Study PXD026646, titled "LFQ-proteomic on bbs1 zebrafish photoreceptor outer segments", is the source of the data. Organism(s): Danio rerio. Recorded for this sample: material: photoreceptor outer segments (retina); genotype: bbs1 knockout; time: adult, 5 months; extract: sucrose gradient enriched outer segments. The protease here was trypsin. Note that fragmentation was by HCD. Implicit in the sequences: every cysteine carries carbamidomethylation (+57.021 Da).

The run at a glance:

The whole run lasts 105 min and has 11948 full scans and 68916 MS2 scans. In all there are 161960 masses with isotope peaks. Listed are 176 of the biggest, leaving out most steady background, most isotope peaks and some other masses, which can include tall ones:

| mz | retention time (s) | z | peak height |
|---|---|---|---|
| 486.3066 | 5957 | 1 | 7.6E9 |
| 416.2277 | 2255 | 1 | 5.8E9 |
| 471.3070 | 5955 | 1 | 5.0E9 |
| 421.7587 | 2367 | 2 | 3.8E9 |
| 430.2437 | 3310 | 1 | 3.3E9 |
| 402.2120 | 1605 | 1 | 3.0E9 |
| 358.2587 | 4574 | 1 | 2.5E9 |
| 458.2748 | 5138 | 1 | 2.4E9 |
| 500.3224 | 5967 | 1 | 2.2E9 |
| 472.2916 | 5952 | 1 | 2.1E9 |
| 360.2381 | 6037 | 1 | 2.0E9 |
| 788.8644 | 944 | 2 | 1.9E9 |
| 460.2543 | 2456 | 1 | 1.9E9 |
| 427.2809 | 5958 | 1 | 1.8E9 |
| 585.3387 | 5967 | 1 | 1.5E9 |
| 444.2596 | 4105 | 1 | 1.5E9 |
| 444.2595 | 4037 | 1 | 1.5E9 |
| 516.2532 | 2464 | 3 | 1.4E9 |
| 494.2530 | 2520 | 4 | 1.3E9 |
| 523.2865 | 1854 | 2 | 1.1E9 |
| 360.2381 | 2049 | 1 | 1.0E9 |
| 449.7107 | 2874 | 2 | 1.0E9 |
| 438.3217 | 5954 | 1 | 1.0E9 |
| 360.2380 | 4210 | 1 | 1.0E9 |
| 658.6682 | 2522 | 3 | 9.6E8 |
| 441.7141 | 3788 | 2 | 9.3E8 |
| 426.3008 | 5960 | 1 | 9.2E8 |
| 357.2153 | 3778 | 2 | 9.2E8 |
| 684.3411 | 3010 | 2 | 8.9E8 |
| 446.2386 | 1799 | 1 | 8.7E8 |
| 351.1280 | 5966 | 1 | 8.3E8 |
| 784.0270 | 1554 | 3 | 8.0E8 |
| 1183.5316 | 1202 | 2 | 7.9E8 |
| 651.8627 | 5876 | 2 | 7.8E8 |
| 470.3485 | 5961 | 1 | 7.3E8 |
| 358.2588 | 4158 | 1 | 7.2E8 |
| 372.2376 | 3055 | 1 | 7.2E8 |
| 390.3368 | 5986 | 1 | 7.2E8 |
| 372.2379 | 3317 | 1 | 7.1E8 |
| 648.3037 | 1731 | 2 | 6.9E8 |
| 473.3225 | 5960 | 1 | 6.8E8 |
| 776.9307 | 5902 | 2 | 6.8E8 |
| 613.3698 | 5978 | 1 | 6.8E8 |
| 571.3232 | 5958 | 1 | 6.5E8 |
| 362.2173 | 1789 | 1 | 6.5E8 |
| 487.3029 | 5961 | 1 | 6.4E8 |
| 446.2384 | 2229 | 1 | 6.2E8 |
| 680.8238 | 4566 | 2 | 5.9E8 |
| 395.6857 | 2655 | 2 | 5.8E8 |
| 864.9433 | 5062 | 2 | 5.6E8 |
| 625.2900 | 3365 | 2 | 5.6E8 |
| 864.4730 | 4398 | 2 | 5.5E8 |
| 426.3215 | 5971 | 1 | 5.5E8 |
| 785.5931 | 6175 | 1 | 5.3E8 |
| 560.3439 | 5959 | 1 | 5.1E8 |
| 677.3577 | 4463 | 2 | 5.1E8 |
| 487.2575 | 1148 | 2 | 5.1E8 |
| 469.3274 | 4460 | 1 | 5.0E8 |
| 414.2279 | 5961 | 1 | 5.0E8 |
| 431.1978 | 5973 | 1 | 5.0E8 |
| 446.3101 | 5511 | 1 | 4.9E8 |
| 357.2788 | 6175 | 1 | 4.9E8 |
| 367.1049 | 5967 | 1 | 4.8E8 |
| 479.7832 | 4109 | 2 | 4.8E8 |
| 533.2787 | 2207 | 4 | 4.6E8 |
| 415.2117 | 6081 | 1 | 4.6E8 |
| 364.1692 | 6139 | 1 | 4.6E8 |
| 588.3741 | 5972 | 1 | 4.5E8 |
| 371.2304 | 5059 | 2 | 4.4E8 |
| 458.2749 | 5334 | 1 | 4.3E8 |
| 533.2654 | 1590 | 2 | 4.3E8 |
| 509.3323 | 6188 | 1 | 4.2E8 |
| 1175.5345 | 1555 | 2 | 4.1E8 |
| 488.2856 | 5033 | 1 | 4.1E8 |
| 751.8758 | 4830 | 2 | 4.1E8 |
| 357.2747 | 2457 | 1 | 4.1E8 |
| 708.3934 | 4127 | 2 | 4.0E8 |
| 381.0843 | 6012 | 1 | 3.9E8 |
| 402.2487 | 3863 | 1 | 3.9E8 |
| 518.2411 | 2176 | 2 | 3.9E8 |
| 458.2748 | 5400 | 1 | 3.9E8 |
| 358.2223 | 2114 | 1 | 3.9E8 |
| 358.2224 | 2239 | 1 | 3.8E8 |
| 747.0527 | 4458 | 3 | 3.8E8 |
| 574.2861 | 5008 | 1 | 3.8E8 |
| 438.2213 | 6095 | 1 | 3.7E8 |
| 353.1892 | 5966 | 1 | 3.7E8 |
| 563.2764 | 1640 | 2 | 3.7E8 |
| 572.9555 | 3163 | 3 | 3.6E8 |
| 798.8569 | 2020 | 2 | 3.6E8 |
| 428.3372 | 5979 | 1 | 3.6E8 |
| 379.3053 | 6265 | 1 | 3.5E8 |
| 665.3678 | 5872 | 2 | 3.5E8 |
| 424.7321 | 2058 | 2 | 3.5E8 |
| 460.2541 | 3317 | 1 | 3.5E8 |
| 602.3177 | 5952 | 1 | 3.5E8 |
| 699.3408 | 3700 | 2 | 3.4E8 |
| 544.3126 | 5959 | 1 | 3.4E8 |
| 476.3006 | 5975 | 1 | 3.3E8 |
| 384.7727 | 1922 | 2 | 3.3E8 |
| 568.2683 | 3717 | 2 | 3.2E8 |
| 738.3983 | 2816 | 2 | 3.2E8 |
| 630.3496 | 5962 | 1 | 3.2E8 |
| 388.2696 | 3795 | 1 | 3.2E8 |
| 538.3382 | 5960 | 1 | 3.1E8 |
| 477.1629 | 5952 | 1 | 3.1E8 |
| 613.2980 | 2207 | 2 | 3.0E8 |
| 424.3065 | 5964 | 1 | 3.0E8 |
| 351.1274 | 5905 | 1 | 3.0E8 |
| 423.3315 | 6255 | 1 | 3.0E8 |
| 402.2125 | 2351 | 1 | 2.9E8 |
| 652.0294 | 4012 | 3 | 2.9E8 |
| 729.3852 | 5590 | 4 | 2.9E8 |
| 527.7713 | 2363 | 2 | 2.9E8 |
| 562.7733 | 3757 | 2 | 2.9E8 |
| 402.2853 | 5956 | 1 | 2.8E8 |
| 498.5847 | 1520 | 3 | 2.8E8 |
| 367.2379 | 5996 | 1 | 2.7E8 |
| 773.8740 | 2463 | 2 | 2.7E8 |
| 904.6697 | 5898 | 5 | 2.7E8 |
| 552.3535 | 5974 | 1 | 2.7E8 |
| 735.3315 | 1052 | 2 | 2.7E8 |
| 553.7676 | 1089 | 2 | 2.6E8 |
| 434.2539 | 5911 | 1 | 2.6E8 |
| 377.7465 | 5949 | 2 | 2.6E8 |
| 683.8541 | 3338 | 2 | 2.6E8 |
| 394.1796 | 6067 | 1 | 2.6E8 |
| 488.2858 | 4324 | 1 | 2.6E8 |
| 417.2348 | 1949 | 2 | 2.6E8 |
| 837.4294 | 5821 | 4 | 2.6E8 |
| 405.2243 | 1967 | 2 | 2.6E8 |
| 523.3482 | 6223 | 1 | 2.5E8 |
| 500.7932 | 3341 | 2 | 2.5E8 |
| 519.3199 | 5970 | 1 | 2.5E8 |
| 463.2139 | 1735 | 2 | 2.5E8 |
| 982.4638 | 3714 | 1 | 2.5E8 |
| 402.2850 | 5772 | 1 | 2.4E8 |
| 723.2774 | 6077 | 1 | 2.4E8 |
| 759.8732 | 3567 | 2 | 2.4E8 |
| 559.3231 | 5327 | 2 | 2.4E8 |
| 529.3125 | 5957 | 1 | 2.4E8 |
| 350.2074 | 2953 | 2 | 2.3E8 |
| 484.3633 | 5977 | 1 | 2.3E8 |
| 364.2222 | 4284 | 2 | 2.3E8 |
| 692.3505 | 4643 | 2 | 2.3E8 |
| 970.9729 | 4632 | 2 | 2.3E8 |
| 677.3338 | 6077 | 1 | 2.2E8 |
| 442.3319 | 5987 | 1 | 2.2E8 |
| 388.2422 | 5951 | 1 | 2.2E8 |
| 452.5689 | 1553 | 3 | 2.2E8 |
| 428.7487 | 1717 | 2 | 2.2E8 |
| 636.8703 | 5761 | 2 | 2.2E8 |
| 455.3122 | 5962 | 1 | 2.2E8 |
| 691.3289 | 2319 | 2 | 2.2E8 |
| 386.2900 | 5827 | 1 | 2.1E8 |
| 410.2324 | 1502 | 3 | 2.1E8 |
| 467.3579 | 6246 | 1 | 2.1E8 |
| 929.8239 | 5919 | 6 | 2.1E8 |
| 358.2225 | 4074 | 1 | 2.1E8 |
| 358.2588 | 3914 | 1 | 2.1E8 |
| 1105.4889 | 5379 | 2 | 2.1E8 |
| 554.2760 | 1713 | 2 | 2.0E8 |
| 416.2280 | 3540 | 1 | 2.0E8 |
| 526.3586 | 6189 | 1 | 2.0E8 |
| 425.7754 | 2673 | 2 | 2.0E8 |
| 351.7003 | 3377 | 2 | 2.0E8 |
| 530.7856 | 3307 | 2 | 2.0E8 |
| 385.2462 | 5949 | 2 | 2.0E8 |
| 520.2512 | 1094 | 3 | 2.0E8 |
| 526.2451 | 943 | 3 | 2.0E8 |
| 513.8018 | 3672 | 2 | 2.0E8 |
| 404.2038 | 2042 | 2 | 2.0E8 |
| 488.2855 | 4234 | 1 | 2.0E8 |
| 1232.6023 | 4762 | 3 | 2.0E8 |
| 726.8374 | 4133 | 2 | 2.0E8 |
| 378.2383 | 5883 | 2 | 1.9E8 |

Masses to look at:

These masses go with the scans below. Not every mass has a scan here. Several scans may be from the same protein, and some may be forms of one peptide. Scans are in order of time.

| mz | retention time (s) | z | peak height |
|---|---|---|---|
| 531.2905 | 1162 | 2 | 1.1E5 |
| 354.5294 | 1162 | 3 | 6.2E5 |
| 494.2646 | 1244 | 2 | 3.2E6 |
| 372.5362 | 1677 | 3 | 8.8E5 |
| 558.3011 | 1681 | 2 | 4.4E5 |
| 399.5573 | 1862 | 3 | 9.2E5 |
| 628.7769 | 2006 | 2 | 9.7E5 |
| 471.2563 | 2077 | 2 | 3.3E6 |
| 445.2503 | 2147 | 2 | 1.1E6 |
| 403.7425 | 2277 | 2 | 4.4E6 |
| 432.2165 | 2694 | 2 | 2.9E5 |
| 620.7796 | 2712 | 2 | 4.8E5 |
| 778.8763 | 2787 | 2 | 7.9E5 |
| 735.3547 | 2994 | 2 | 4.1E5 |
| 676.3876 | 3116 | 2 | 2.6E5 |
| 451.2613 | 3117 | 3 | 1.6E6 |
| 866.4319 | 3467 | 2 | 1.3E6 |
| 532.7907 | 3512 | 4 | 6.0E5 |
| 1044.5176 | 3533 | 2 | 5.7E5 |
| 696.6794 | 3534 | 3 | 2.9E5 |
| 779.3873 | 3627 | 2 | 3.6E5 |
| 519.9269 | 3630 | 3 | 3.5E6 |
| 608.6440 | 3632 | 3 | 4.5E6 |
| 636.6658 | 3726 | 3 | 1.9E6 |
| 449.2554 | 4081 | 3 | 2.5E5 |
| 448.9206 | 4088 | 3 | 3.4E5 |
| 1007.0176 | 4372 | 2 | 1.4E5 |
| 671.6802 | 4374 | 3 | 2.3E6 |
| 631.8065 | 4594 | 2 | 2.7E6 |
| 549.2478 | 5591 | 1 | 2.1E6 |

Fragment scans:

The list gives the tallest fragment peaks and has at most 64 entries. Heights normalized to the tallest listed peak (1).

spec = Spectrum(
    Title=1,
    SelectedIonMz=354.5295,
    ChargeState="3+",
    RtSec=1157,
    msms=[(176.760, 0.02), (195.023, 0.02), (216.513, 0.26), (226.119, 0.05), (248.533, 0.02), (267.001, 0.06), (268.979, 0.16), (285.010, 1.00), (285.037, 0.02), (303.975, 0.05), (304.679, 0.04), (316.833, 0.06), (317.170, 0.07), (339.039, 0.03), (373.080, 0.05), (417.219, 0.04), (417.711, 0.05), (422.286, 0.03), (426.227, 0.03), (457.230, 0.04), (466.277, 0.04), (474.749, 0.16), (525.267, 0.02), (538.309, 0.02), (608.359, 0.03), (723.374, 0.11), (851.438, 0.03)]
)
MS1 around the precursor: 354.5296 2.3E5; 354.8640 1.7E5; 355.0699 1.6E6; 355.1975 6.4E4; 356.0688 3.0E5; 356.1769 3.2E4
Fragment ions:
466.277	y3+ +YRK
304.679	y5++ +AA
723.374	y6+ +D
851.438	y7+ +Q
474.749	y8++ +P
316.833	y8+++
525.267	b5+
417.219	y7-H2O++
417.711	y7-NH3++
317.170	y8+++ M+1
What it could be:
* IPQDAAYRK (0.99)

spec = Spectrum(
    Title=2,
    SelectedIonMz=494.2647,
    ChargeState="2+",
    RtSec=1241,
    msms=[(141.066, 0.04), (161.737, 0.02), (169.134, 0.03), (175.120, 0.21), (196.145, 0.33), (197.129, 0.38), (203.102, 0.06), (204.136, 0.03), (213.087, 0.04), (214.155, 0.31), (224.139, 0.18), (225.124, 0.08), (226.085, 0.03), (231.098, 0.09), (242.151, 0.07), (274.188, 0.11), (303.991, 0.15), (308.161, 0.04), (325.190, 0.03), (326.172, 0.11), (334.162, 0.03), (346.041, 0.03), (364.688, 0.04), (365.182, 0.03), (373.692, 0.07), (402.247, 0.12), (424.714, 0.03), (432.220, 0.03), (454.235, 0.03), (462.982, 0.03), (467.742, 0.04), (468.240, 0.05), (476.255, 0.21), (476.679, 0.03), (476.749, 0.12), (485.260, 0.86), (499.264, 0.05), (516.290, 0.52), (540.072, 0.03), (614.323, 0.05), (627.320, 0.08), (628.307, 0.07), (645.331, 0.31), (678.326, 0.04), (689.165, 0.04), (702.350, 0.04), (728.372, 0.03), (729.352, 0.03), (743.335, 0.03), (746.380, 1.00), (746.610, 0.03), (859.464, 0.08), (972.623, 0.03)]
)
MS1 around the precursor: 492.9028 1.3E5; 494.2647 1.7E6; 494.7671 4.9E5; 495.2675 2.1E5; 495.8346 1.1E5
Fragment ions:
175.120	y1+ +R
274.188	y2+ +V
402.247	y3+ +Q
516.290	y4+ +N
645.331	y5+ +E
746.380	y6+ +T
373.692	y6++
859.464	y7+ +L
242.151	b2+ +QL
499.264	y4-NH3+
627.320	y5-H2O+
628.307	y5-NH3+
728.372	y6-H2O+
729.352	y6-NH3+
364.688	y6-H2O++
365.182	y6-NH3++
224.139	b2-H2O+
225.124	b2-NH3+
325.190	b3-H2O+
326.172	b3-NH3+
454.235	b4-H2O+
214.155	a2+
485.260	precursor-H2O++
203.102	int TE-CO
213.087	int TE-H2O
231.098	int TE
What it could be:
* QLTENQVR (0.85)
* QITENQVR (0.10)

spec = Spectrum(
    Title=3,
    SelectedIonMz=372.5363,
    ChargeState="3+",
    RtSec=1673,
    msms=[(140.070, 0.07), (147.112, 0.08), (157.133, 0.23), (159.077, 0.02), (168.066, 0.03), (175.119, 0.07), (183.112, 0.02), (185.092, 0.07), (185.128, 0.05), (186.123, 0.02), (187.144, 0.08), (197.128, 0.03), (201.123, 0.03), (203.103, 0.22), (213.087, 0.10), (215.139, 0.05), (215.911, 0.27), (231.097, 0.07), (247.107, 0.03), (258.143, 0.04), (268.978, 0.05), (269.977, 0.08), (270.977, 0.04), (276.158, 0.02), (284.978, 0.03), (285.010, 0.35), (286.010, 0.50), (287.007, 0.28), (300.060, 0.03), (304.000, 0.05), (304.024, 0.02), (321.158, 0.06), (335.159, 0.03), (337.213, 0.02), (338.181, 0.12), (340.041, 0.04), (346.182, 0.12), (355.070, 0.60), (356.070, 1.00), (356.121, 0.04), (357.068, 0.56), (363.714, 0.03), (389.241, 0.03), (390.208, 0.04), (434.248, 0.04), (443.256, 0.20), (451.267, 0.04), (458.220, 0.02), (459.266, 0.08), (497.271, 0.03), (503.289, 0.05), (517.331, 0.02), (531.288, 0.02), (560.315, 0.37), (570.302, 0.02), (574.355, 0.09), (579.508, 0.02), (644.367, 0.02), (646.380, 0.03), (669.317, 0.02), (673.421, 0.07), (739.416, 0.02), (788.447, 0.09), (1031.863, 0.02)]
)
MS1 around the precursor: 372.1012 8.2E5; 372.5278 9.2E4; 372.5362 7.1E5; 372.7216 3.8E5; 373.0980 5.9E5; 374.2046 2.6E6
Fragment ions:
147.112	y1+ +K
276.158	y2+ +E
389.241	y3+ +L
517.331	y4+ +K
574.355	y5+ +G
673.421	y6+ +V
337.213	y6++
788.447	y7+ +D
443.256	y8++ +P
231.097	b2+ +TE
258.143	y2-H2O+
434.248	y8-H2O++
213.087	b2-H2O+
203.103	a2+
What it could be:
* TEPDVGKLEK (0.99)

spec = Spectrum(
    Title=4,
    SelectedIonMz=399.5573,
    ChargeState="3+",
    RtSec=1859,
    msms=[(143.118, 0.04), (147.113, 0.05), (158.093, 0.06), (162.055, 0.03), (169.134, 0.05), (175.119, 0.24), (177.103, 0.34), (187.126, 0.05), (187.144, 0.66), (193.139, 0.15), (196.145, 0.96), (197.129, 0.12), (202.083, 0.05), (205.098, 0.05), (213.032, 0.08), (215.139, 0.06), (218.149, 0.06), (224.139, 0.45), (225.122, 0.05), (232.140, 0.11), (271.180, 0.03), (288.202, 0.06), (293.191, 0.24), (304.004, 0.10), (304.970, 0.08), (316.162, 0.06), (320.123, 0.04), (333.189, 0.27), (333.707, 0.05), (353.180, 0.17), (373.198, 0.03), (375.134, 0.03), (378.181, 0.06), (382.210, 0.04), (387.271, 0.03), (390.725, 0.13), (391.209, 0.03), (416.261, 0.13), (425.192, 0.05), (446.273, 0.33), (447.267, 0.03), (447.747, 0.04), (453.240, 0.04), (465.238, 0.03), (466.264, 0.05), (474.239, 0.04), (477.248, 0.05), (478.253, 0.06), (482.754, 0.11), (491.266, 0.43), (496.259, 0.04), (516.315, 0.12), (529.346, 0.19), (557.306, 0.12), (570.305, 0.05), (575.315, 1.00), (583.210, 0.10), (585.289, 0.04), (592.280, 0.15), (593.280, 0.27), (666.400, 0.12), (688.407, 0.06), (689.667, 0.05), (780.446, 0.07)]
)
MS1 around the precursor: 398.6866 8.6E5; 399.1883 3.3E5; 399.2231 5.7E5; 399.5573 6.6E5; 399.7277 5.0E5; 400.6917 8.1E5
Fragment ions:
175.119	y1+ +R
288.202	y2+ +I
416.261	y3+ +Q
529.346	y4+ +L
666.400	y5+ +H
333.707	y5++
780.446	y6+ +N
390.725	y6++
447.747	y7++ +N
491.266	y8++ +S
215.139	b2+ +TL
158.093	y1-NH3+
271.180	y2-NH3+
382.210	y6-NH3++
482.754	y8-NH3++
197.129	b2-H2O+
187.144	a2+
What it could be:
* TLSNNHLQIR at M+1 (0.99)

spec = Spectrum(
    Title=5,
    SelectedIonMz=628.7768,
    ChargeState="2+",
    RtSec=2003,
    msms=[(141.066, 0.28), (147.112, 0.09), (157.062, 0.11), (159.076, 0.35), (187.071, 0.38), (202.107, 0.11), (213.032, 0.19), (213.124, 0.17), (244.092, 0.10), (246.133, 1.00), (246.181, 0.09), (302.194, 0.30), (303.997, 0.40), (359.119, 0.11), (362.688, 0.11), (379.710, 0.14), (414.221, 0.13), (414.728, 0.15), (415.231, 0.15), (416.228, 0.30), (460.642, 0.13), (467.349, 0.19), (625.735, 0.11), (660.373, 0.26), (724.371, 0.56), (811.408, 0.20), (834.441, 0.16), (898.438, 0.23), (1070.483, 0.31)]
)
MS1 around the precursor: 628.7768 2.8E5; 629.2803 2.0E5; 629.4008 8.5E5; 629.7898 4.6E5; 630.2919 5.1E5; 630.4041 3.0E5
Fragment ions:
147.112	y1+ +K
724.371	y6+
362.688	y6++
811.408	y7+ +S
898.438	y8+ +S
1070.483	y10+ +GD
187.071	b2+ +GE
244.092	b3+ +G
359.119	b4+ +D
660.373	y6-CH4SO+
834.441	y8-CH4SO+
159.076	a2+
What it could be:
* GEGDSSPSM[Oxidation]VFK (0.99)

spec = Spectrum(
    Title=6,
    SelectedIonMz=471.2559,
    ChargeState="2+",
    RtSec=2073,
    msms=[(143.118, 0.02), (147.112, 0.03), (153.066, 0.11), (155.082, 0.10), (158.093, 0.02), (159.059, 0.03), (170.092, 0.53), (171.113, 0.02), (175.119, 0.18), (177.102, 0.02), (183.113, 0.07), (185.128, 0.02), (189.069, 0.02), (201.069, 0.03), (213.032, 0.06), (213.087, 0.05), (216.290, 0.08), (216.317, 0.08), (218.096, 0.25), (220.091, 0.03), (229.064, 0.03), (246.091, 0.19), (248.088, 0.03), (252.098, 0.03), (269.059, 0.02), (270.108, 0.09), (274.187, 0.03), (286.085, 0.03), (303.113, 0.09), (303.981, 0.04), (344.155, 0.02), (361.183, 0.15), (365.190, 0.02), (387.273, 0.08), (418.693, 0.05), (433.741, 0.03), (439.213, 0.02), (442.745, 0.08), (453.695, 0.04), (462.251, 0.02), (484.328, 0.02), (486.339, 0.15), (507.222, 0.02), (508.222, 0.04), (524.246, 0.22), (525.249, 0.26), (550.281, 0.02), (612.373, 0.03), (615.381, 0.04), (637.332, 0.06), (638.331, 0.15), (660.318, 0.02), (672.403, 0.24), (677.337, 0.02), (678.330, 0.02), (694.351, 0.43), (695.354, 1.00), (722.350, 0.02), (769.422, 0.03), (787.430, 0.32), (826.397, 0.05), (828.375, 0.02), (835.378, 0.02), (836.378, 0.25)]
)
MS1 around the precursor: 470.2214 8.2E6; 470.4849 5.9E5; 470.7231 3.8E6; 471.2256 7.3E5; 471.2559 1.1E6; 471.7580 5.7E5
Fragment ions:
175.119	y1+ +R
274.187	y2+ +V
387.273	y3+ +L
486.339	y4+ +V
615.381	y5+ +E
672.403	y6+ +G
787.430	y7+ +D
442.745	y8++ +P
155.082	b2+ +GP
270.108	b3+ +D
158.093	y1-NH3+
769.422	y7-H2O+
433.741	y8-H2O++
252.098	b3-H2O+
462.251	precursor-H2O++
What it could be:
* GPDGEVLVR (0.99)

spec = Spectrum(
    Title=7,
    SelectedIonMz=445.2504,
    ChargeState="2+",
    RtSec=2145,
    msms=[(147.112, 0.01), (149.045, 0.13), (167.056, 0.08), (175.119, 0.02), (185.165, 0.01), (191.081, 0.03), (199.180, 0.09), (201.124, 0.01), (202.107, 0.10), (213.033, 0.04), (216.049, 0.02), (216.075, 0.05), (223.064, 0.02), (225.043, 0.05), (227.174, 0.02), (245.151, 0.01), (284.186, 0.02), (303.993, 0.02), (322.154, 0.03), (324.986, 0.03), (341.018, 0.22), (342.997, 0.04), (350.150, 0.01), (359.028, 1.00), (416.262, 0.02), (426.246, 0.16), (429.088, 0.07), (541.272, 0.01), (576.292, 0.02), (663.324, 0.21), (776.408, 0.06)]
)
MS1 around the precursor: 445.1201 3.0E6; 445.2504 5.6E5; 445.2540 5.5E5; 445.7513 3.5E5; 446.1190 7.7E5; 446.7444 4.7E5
Fragment ions:
175.119	y1+ +R
416.262	y3+ +LQ
576.292	y4+ +C
663.324	y5+ +S
776.408	y6+ +L
227.174	b2+ +IL
199.180	a2+
What it could be:
* ILSCLQR (0.99)

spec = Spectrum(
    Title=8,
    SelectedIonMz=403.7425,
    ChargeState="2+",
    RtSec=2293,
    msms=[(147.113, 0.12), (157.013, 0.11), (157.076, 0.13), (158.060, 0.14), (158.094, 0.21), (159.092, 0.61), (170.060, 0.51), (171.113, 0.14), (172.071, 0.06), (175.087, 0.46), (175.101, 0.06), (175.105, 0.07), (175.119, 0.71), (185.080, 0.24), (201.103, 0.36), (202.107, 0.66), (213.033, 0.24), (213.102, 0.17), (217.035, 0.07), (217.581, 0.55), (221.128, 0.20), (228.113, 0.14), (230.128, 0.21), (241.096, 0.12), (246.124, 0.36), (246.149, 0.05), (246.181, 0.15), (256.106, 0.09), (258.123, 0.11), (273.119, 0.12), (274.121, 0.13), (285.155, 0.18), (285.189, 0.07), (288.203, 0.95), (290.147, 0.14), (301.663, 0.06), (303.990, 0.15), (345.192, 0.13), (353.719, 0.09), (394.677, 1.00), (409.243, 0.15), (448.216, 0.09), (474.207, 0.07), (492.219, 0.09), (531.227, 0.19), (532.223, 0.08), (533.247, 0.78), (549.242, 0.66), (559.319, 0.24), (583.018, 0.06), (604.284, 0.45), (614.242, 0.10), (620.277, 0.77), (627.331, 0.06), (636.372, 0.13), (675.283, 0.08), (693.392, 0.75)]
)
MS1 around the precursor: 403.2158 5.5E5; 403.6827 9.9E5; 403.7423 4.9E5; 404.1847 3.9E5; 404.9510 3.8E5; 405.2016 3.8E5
Fragment ions:
147.113	y1+ +K
246.181	y2+ +V
409.243	y3+ +Y
636.372	y5+ +NL
693.392	y6+ +G
171.113	b2+ +LG
285.155	b3+ +N
What it could be:
* LGNLYVK (0.90)

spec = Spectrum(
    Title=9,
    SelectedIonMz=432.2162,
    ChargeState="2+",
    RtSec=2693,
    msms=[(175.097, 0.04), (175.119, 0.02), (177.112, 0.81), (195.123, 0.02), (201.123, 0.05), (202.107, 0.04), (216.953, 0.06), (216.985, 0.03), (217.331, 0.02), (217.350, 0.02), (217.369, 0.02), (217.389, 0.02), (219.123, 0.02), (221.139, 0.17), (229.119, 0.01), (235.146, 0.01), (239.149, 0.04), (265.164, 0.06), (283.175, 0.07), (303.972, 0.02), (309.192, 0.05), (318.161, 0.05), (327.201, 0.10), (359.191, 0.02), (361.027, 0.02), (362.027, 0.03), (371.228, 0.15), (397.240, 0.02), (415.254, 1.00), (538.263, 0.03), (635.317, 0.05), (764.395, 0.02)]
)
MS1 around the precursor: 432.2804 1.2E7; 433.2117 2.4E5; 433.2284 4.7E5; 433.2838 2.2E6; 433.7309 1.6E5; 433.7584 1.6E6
Fragment ions:
175.119	y1+ +R
538.263	y4+ +SFE
635.317	y5+ +P
318.161	y5++
229.119	b2+ +DI
201.123	a2+
What it could be:
* DIPSFER (0.45)

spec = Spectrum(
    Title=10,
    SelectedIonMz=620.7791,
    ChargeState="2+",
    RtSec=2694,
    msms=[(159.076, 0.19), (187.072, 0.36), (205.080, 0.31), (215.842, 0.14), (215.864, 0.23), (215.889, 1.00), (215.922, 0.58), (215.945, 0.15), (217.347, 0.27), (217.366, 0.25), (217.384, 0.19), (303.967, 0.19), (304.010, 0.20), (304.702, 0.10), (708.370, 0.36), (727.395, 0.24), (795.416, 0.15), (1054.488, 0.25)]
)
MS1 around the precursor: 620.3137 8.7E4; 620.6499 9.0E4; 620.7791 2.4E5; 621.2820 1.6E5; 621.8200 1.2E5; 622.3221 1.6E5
Against scan 5, this peptide measures about 16.00 Da lighter. Shared peaks include scan 5's b2+. Moved by the same mass: scan 5's y6+ to 708.370, y7+ to 795.416, y10+ to 1054.488.
Fragment ions:
708.370	y6+
795.416	y7+ +S
1054.488	y10+ +GDS
187.072	b2+ +GE
159.076	a2+
What it could be:
* GEGDSSPSMVFK (0.90)

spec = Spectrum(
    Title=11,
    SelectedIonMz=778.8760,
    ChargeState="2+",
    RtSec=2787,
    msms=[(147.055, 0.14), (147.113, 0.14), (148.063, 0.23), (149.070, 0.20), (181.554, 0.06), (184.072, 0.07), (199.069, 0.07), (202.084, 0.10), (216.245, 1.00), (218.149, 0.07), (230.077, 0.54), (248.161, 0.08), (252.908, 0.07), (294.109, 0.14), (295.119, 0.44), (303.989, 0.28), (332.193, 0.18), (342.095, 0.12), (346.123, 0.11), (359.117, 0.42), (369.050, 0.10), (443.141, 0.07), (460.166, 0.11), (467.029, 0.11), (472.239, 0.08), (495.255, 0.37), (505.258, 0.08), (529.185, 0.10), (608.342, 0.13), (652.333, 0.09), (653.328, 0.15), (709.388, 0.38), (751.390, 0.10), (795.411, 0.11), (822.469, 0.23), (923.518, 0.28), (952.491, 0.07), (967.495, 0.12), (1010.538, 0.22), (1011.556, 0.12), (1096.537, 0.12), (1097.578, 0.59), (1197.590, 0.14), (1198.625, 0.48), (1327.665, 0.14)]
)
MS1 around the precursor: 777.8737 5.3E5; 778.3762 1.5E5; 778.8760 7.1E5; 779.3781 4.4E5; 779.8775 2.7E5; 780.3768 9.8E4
Fragment ions:
147.113	y1+ +K
218.149	y2+ +A
332.193	y3+ +N
495.255	y4+ +Y
608.342	y5+ +I
709.388	y6+ +T
822.469	y7+ +L
923.518	y8+ +T
1010.538	y9+ +S
1097.578	y10+ +S
1198.625	y11+ +T
1327.665	y12+ +E
230.077	b2+ +ND
359.117	b3+ +E
460.166	b4+ +T
342.095	b3-NH3+
443.141	b4-NH3+
529.185	b5-H2O+
202.084	a2+
346.123	int DET
What it could be:
* NDETSSTLTIYNAK (0.99)

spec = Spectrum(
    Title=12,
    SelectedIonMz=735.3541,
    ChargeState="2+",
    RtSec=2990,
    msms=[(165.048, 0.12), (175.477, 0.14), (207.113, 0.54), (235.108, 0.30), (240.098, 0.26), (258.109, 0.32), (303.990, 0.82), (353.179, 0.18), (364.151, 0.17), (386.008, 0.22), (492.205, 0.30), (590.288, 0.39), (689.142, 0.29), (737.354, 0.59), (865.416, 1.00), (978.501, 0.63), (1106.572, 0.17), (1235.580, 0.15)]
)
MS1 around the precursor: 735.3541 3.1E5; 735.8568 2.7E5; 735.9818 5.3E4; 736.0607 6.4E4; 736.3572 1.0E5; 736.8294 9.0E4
Fragment ions:
590.288	y5+
737.354	y6+ +F
865.416	y7+ +Q
978.501	y8+ +I
1106.572	y9+ +Q
235.108	b2+ +AY
364.151	b3+ +E
492.205	b4+ +Q
207.113	a2+
240.098	int EQ-H2O
258.109	int EQ
What it could be:
* AYEQIQFNEATR (0.99)

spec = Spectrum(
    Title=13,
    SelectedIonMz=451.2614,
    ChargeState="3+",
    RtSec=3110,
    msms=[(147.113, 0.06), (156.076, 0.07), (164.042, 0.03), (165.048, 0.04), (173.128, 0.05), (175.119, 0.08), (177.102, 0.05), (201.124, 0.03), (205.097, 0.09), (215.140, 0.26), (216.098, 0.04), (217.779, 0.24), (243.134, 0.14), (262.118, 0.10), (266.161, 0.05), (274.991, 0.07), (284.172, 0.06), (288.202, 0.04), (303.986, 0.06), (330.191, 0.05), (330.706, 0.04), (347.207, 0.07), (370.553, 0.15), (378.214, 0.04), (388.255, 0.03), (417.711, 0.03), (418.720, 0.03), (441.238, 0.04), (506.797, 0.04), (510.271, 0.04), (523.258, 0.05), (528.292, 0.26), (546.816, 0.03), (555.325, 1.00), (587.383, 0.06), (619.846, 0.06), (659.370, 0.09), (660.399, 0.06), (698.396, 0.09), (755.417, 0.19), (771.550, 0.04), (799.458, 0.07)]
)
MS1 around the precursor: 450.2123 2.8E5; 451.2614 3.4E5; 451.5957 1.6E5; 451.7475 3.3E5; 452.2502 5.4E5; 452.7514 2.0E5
Fragment ions:
175.119	y1+ +R
288.202	y2+ +I
587.383	y5+ +ISV
799.458	y7+ +PD
506.797	y9++ +GR
555.325	y10++ +P
370.553	y10+++
619.846	y11++ +E
243.134	b2+ +IE
546.816	y10-NH3++
215.140	a2+
173.128	int IS-CO
201.124	int IS
523.258	int PGRPD
What it could be:
* IEPGRPDISVIR (0.99)
Another precursor seems to contribute: FGGLPFHK, 2+, precursor 451.75. Ions: y1+ 147.113, b2+ 205.097, b3+ 262.118, y2+ 284.172, y4+ 528.292, y6+ 698.396, y7+ 755.417

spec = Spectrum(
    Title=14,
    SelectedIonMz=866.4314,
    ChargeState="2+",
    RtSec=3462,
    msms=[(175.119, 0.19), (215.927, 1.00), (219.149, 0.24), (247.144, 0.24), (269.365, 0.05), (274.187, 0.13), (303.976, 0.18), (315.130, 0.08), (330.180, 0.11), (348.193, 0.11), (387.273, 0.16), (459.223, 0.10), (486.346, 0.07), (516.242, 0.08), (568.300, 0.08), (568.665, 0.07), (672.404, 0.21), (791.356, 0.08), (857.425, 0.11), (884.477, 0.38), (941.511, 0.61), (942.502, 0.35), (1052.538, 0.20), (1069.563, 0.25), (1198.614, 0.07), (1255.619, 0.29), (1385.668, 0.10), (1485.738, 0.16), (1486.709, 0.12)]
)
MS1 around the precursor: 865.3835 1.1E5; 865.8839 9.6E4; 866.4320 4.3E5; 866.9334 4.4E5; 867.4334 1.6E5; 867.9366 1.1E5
Relative to scan 6, the neutral mass is about 790.35 Da heavier. The peaks in common include that scan's y1+, y2+, y3+, y4+ and y6+.
Fragment ions:
175.119	y1+ +R
274.187	y2+ +V
387.273	y3+ +L
486.346	y4+ +V
672.404	y6+ +GE
884.477	y8+ +PD
941.511	y9+ +G
1069.563	y10+ +Q
1198.614	y11+ +E
1255.619	y12+ +G
1485.738	y14+ +TE
247.144	b2+ +VF
348.193	b3+ +T
791.356	b7+
1052.538	y10-NH3+
330.180	b3-H2O+
459.223	b4-H2O+
516.242	b5-H2O+
219.149	a2+
857.425	precursor-H2O++
315.130	int GEQ
What it could be:
* VFTEGEQGPDGEVLVR (0.99)

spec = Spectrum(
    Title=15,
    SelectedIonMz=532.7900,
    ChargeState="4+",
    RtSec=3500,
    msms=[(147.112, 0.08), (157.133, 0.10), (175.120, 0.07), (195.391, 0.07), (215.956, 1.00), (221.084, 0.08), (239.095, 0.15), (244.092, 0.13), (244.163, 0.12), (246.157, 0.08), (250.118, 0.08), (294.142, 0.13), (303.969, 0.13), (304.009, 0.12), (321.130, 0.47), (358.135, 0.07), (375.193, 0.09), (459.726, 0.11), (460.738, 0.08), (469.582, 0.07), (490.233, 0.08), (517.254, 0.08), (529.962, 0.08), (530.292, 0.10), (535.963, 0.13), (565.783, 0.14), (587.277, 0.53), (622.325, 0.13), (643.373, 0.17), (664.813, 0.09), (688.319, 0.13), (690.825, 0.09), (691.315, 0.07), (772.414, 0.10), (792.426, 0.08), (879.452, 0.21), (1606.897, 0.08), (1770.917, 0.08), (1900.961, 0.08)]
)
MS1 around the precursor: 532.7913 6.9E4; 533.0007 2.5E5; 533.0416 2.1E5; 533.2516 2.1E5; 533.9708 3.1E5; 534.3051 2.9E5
Fragment ions:
147.112	y1+ +K
244.163	y2+ +P
643.373	y6+
772.414	y7+ +E
517.254	b9++
565.783	b10++ +P
622.325	b11++ +I
459.726	b8-H2O++
What it could be:
* TEHVREPSPPILEGTLQPK (0.90)

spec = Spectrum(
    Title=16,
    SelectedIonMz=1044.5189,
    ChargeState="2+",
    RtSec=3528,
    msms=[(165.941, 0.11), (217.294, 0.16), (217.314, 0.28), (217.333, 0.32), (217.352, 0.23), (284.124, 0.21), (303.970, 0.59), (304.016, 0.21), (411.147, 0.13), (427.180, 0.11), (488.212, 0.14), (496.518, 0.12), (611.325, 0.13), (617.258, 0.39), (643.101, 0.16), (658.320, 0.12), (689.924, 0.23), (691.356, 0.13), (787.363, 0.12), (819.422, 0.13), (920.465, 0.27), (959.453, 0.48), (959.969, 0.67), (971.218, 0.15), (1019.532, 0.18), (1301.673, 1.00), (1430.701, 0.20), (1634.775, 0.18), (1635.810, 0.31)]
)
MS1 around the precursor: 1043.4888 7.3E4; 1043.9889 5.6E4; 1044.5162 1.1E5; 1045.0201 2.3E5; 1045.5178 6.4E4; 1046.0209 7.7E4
Fragment ions:
691.356	y6+
819.422	y7+ +Q
920.465	y8+ +T
1019.532	y9+ +V
1301.673	y12+ +PNA
1430.701	y13+ +E
1634.775	y15+ +GF
959.453	y18++ +PDA
658.320	b7+
787.363	b8+ +E
284.124	int APD
488.212	int FEPN
617.258	int PDAGFE
What it could be:
* VAPDAGFEPNAVTQTNIESK (0.90)

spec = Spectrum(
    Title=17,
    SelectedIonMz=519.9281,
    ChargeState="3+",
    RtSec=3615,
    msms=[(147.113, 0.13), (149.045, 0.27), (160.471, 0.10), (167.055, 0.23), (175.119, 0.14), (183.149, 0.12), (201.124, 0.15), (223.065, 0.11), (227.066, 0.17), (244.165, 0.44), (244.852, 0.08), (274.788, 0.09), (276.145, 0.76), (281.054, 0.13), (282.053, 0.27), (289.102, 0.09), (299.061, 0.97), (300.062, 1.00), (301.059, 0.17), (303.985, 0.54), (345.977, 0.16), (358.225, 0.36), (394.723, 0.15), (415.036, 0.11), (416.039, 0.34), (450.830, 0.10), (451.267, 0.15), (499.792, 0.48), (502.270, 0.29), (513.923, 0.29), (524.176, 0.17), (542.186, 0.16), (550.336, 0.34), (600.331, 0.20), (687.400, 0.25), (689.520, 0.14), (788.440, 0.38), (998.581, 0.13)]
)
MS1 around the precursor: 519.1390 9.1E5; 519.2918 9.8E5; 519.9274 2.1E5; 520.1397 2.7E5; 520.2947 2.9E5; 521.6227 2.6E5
Fragment ions:
175.119	y1+ +R
550.336	y4+ +YLV
687.400	y5+ +H
788.440	y6+ +T
394.723	y6++
451.267	y7++ +I
998.581	y8+ +P
499.792	y8++
600.331	y11++ +GGS
227.066	b2-NH3+
542.186	b6-H2O+
513.923	precursor-H2O+++
What it could be:
* QDDGGSPITHYLVR (0.99)

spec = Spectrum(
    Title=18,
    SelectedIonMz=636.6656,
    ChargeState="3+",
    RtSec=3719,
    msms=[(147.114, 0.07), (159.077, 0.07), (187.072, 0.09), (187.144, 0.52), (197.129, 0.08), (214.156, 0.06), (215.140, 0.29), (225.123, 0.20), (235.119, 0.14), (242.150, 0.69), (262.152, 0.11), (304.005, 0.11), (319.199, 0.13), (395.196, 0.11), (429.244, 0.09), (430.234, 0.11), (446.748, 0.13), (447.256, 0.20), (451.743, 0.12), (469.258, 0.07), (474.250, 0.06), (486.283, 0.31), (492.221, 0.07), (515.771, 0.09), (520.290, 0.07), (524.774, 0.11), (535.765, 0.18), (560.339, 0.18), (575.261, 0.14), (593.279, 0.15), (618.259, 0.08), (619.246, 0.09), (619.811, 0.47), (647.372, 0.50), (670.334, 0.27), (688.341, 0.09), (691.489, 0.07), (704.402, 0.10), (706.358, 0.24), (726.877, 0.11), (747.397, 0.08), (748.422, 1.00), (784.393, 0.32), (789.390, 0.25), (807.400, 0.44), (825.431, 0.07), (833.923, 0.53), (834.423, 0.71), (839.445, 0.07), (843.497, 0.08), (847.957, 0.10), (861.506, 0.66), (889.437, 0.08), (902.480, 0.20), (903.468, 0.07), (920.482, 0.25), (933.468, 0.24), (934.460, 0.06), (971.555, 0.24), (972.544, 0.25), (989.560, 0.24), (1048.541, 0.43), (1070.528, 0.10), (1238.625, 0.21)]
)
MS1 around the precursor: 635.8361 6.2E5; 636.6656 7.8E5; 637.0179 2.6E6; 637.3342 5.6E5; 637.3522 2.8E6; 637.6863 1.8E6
Fragment ions:
262.152	y2+ +SR
747.397	y7+
933.468	y9+ +GE
1070.528	y10+ +H
535.765	y10++
1238.625	y12+ +PA
619.811	y12++
670.334	y13++ +T
726.877	y14++ +I
784.393	y15++ +D
833.923	y16++ +V
242.150	b2+ +LQ
889.437	y17-NH3++
225.123	b2-NH3+
214.156	a2+
492.221	int PAHGE
834.423	y16++ M+1
What it could be:
* LQVDITPAHGEISVGESR (0.99)

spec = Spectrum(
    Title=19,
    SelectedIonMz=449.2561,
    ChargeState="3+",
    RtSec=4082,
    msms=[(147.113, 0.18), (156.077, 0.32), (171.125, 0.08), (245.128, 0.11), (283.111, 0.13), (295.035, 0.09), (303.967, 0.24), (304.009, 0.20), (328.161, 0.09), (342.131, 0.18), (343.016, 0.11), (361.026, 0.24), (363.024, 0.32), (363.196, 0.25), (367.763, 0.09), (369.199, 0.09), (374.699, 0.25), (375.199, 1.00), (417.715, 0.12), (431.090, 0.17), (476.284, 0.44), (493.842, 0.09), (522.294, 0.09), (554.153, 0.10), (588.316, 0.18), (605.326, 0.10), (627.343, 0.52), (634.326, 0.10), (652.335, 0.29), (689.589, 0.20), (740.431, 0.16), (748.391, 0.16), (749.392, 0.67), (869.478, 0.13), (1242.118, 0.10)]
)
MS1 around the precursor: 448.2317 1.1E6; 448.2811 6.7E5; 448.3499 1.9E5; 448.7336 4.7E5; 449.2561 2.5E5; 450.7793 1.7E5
Fragment ions:
363.196	y3+ +TSR
476.284	y4+ +L
605.326	y5+ +E
627.343	b5+
740.431	b6+ +L
869.478	b7+ +E
245.128	y2-NH3+
What it could be:
* LRLEDLELTSR at M+1 (0.90)

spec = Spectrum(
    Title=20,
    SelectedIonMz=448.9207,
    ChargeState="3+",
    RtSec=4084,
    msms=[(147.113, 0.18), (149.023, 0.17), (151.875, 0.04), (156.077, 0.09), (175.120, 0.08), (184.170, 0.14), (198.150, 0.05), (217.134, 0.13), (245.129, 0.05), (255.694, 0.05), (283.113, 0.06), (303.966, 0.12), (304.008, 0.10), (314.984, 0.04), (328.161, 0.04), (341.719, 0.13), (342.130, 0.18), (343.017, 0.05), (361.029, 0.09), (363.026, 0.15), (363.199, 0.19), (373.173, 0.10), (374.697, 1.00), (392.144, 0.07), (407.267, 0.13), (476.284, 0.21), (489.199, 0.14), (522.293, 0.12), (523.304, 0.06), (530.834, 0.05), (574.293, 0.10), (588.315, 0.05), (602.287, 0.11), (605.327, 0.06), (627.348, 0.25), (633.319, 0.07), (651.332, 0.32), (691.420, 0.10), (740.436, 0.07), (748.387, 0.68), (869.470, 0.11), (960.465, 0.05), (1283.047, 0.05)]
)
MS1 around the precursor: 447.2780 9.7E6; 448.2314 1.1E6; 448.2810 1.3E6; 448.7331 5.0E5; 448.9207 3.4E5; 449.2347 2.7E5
Fragment ions:
175.120	y1+ +R
363.199	y3+ +TS
476.284	y4+ +L
605.327	y5+ +E
627.348	b5+
740.436	b6+ +L
869.470	b7+ +E
245.129	y2-NH3+
What it could be:
* LRLEDLELTSR (0.99)
Another precursor seems to contribute: FPEDFLK, 2+, precursor 448.23. Ions: y1+ 147.113, y3+ 407.267, b4+ 489.199, y4+ 522.293, y5+ 651.332, y6+ 748.387

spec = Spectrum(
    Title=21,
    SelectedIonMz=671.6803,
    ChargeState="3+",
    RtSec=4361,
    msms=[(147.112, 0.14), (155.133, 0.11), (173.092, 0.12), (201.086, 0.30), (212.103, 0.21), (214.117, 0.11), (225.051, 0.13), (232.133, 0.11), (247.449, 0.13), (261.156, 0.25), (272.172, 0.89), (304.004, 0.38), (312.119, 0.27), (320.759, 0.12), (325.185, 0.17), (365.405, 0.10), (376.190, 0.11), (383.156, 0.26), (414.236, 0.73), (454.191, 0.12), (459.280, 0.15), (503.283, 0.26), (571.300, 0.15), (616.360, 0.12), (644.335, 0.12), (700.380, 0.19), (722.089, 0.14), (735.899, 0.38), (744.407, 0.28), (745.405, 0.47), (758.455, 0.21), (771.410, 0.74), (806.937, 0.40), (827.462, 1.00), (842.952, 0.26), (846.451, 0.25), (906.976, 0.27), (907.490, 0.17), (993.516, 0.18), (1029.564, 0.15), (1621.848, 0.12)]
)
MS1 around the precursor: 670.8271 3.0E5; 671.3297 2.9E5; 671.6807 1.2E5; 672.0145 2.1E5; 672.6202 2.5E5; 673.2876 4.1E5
Fragment ions:
147.112	y1+ +K
758.455	y7+
1029.564	y10+ +AAE
700.380	y13++ +LEQ
735.899	y14++ +A
771.410	y15++ +A
806.937	y16++ +A
906.976	y18++ +EA
201.086	b2+ +EA
312.119	b3-H2O+
383.156	b4-H2O+
454.191	b5-H2O+
173.092	a2+
214.117	int AAA
What it could be:
* EAEAAAALEQAAEGSLTRPK (0.90)

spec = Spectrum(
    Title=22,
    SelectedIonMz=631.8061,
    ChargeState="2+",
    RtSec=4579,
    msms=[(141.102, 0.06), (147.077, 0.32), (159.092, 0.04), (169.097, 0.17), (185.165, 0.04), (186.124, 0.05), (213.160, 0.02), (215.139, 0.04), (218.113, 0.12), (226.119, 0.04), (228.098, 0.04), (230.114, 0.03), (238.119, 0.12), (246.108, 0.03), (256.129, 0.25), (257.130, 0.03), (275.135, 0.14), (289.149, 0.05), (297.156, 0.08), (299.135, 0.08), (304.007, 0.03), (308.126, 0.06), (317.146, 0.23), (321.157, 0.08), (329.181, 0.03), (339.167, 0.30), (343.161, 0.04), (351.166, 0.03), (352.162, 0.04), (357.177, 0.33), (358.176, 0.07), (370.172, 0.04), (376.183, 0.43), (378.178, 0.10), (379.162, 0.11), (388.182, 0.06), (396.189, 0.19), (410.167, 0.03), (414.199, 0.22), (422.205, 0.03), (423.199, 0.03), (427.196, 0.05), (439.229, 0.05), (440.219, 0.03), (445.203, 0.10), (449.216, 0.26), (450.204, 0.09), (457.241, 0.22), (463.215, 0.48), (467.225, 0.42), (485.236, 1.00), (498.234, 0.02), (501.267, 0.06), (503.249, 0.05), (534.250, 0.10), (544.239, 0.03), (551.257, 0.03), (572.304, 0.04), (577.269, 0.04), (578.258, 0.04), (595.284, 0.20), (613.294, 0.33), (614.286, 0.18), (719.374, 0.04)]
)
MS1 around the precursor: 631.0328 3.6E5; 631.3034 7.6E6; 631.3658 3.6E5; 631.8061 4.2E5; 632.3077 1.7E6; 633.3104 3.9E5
Fragment ions:
501.267	y5+
572.304	y6+ +A
719.374	y7+ +F
544.239	b4+
215.139	a2+
159.092	Imm-W
What it could be:
* EIDWFAPAGEK (0.90)

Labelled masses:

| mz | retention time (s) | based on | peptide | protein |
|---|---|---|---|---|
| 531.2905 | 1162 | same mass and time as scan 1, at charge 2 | IPQDAAYRK | ndufa5 |
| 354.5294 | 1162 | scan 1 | IPQDAAYRK | ndufa5 |
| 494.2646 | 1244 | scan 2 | QLTENQVR | ppp2cb |
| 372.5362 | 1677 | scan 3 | TEPDVGKLEK | ndufa5 |
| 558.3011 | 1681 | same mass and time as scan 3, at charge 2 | TEPDVGKLEK | ndufa5 |
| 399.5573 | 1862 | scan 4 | TLSNNHLQIR at M+1 | ncam1b |
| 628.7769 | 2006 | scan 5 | GEGDSSPSM[Oxidation]VFK | ncam1b |
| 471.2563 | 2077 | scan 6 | GPDGEVLVR | ncam1b |
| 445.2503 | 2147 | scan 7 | ILSCLQR | ndufa5 |
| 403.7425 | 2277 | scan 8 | LGNLYVK | ndufa5 |
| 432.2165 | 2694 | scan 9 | DIPSFER (only a guess) | psmd8, if the peptide is right |
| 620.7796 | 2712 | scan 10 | GEGDSSPSMVFK | ncam1b |
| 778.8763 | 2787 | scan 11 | NDETSSTLTIYNAK | ncam1b |
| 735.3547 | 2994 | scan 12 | AYEQIQFNEATR | psmd8 |
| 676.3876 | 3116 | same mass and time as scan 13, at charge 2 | IEPGRPDISVIR | ncam1b |
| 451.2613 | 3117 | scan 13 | IEPGRPDISVIR | ncam1b |
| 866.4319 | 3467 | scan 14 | VFTEGEQGPDGEVLVR | a variant or close relative of ncam1b |
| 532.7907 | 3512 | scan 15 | TEHVREPSPPILEGTLQPK | ncam1b |
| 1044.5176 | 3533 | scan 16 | VAPDAGFEPNAVTQTNIESK | ncam1b |
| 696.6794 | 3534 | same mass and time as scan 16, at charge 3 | VAPDAGFEPNAVTQTNIESK | ncam1b |
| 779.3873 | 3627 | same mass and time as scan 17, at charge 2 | QDDGGSPITHYLVR | ncam1b |
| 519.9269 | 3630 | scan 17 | QDDGGSPITHYLVR | ncam1b |
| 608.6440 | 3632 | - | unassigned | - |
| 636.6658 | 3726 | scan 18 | LQVDITPAHGEISVGESR | ncam1b |
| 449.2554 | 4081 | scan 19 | LRLEDLELTSR at M+1 | mrps28 |
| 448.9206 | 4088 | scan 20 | LRLEDLELTSR | mrps28 |
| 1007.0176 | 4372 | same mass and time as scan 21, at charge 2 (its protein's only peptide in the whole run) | EAEAAAALEQAAEGSLTRPK | cplx1 (rests on one peptide) |
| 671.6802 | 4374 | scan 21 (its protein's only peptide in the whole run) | EAEAAAALEQAAEGSLTRPK | cplx1 (rests on one peptide) |
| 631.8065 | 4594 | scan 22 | EIDWFAPAGEK | ncam1b |
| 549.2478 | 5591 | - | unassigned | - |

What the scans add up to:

- Scans 1, 3, 7 and 8: 4 peptides of NADH dehydrogenase [ubiquinone] 1 alpha subcomplex subunit 5 (ndufa5, Q5BJA2). These scans cover residues 24-46 and 61-70 of its 116 residues.
- Scans 4, 5, 6, 10, 11, 13, 14, 15, 16, 17, 18 and 22: 11 peptides of Neural cell adhesion molecule 1b isoform X7 (ncam1b, A0A8M2B3H7) or of its close relatives.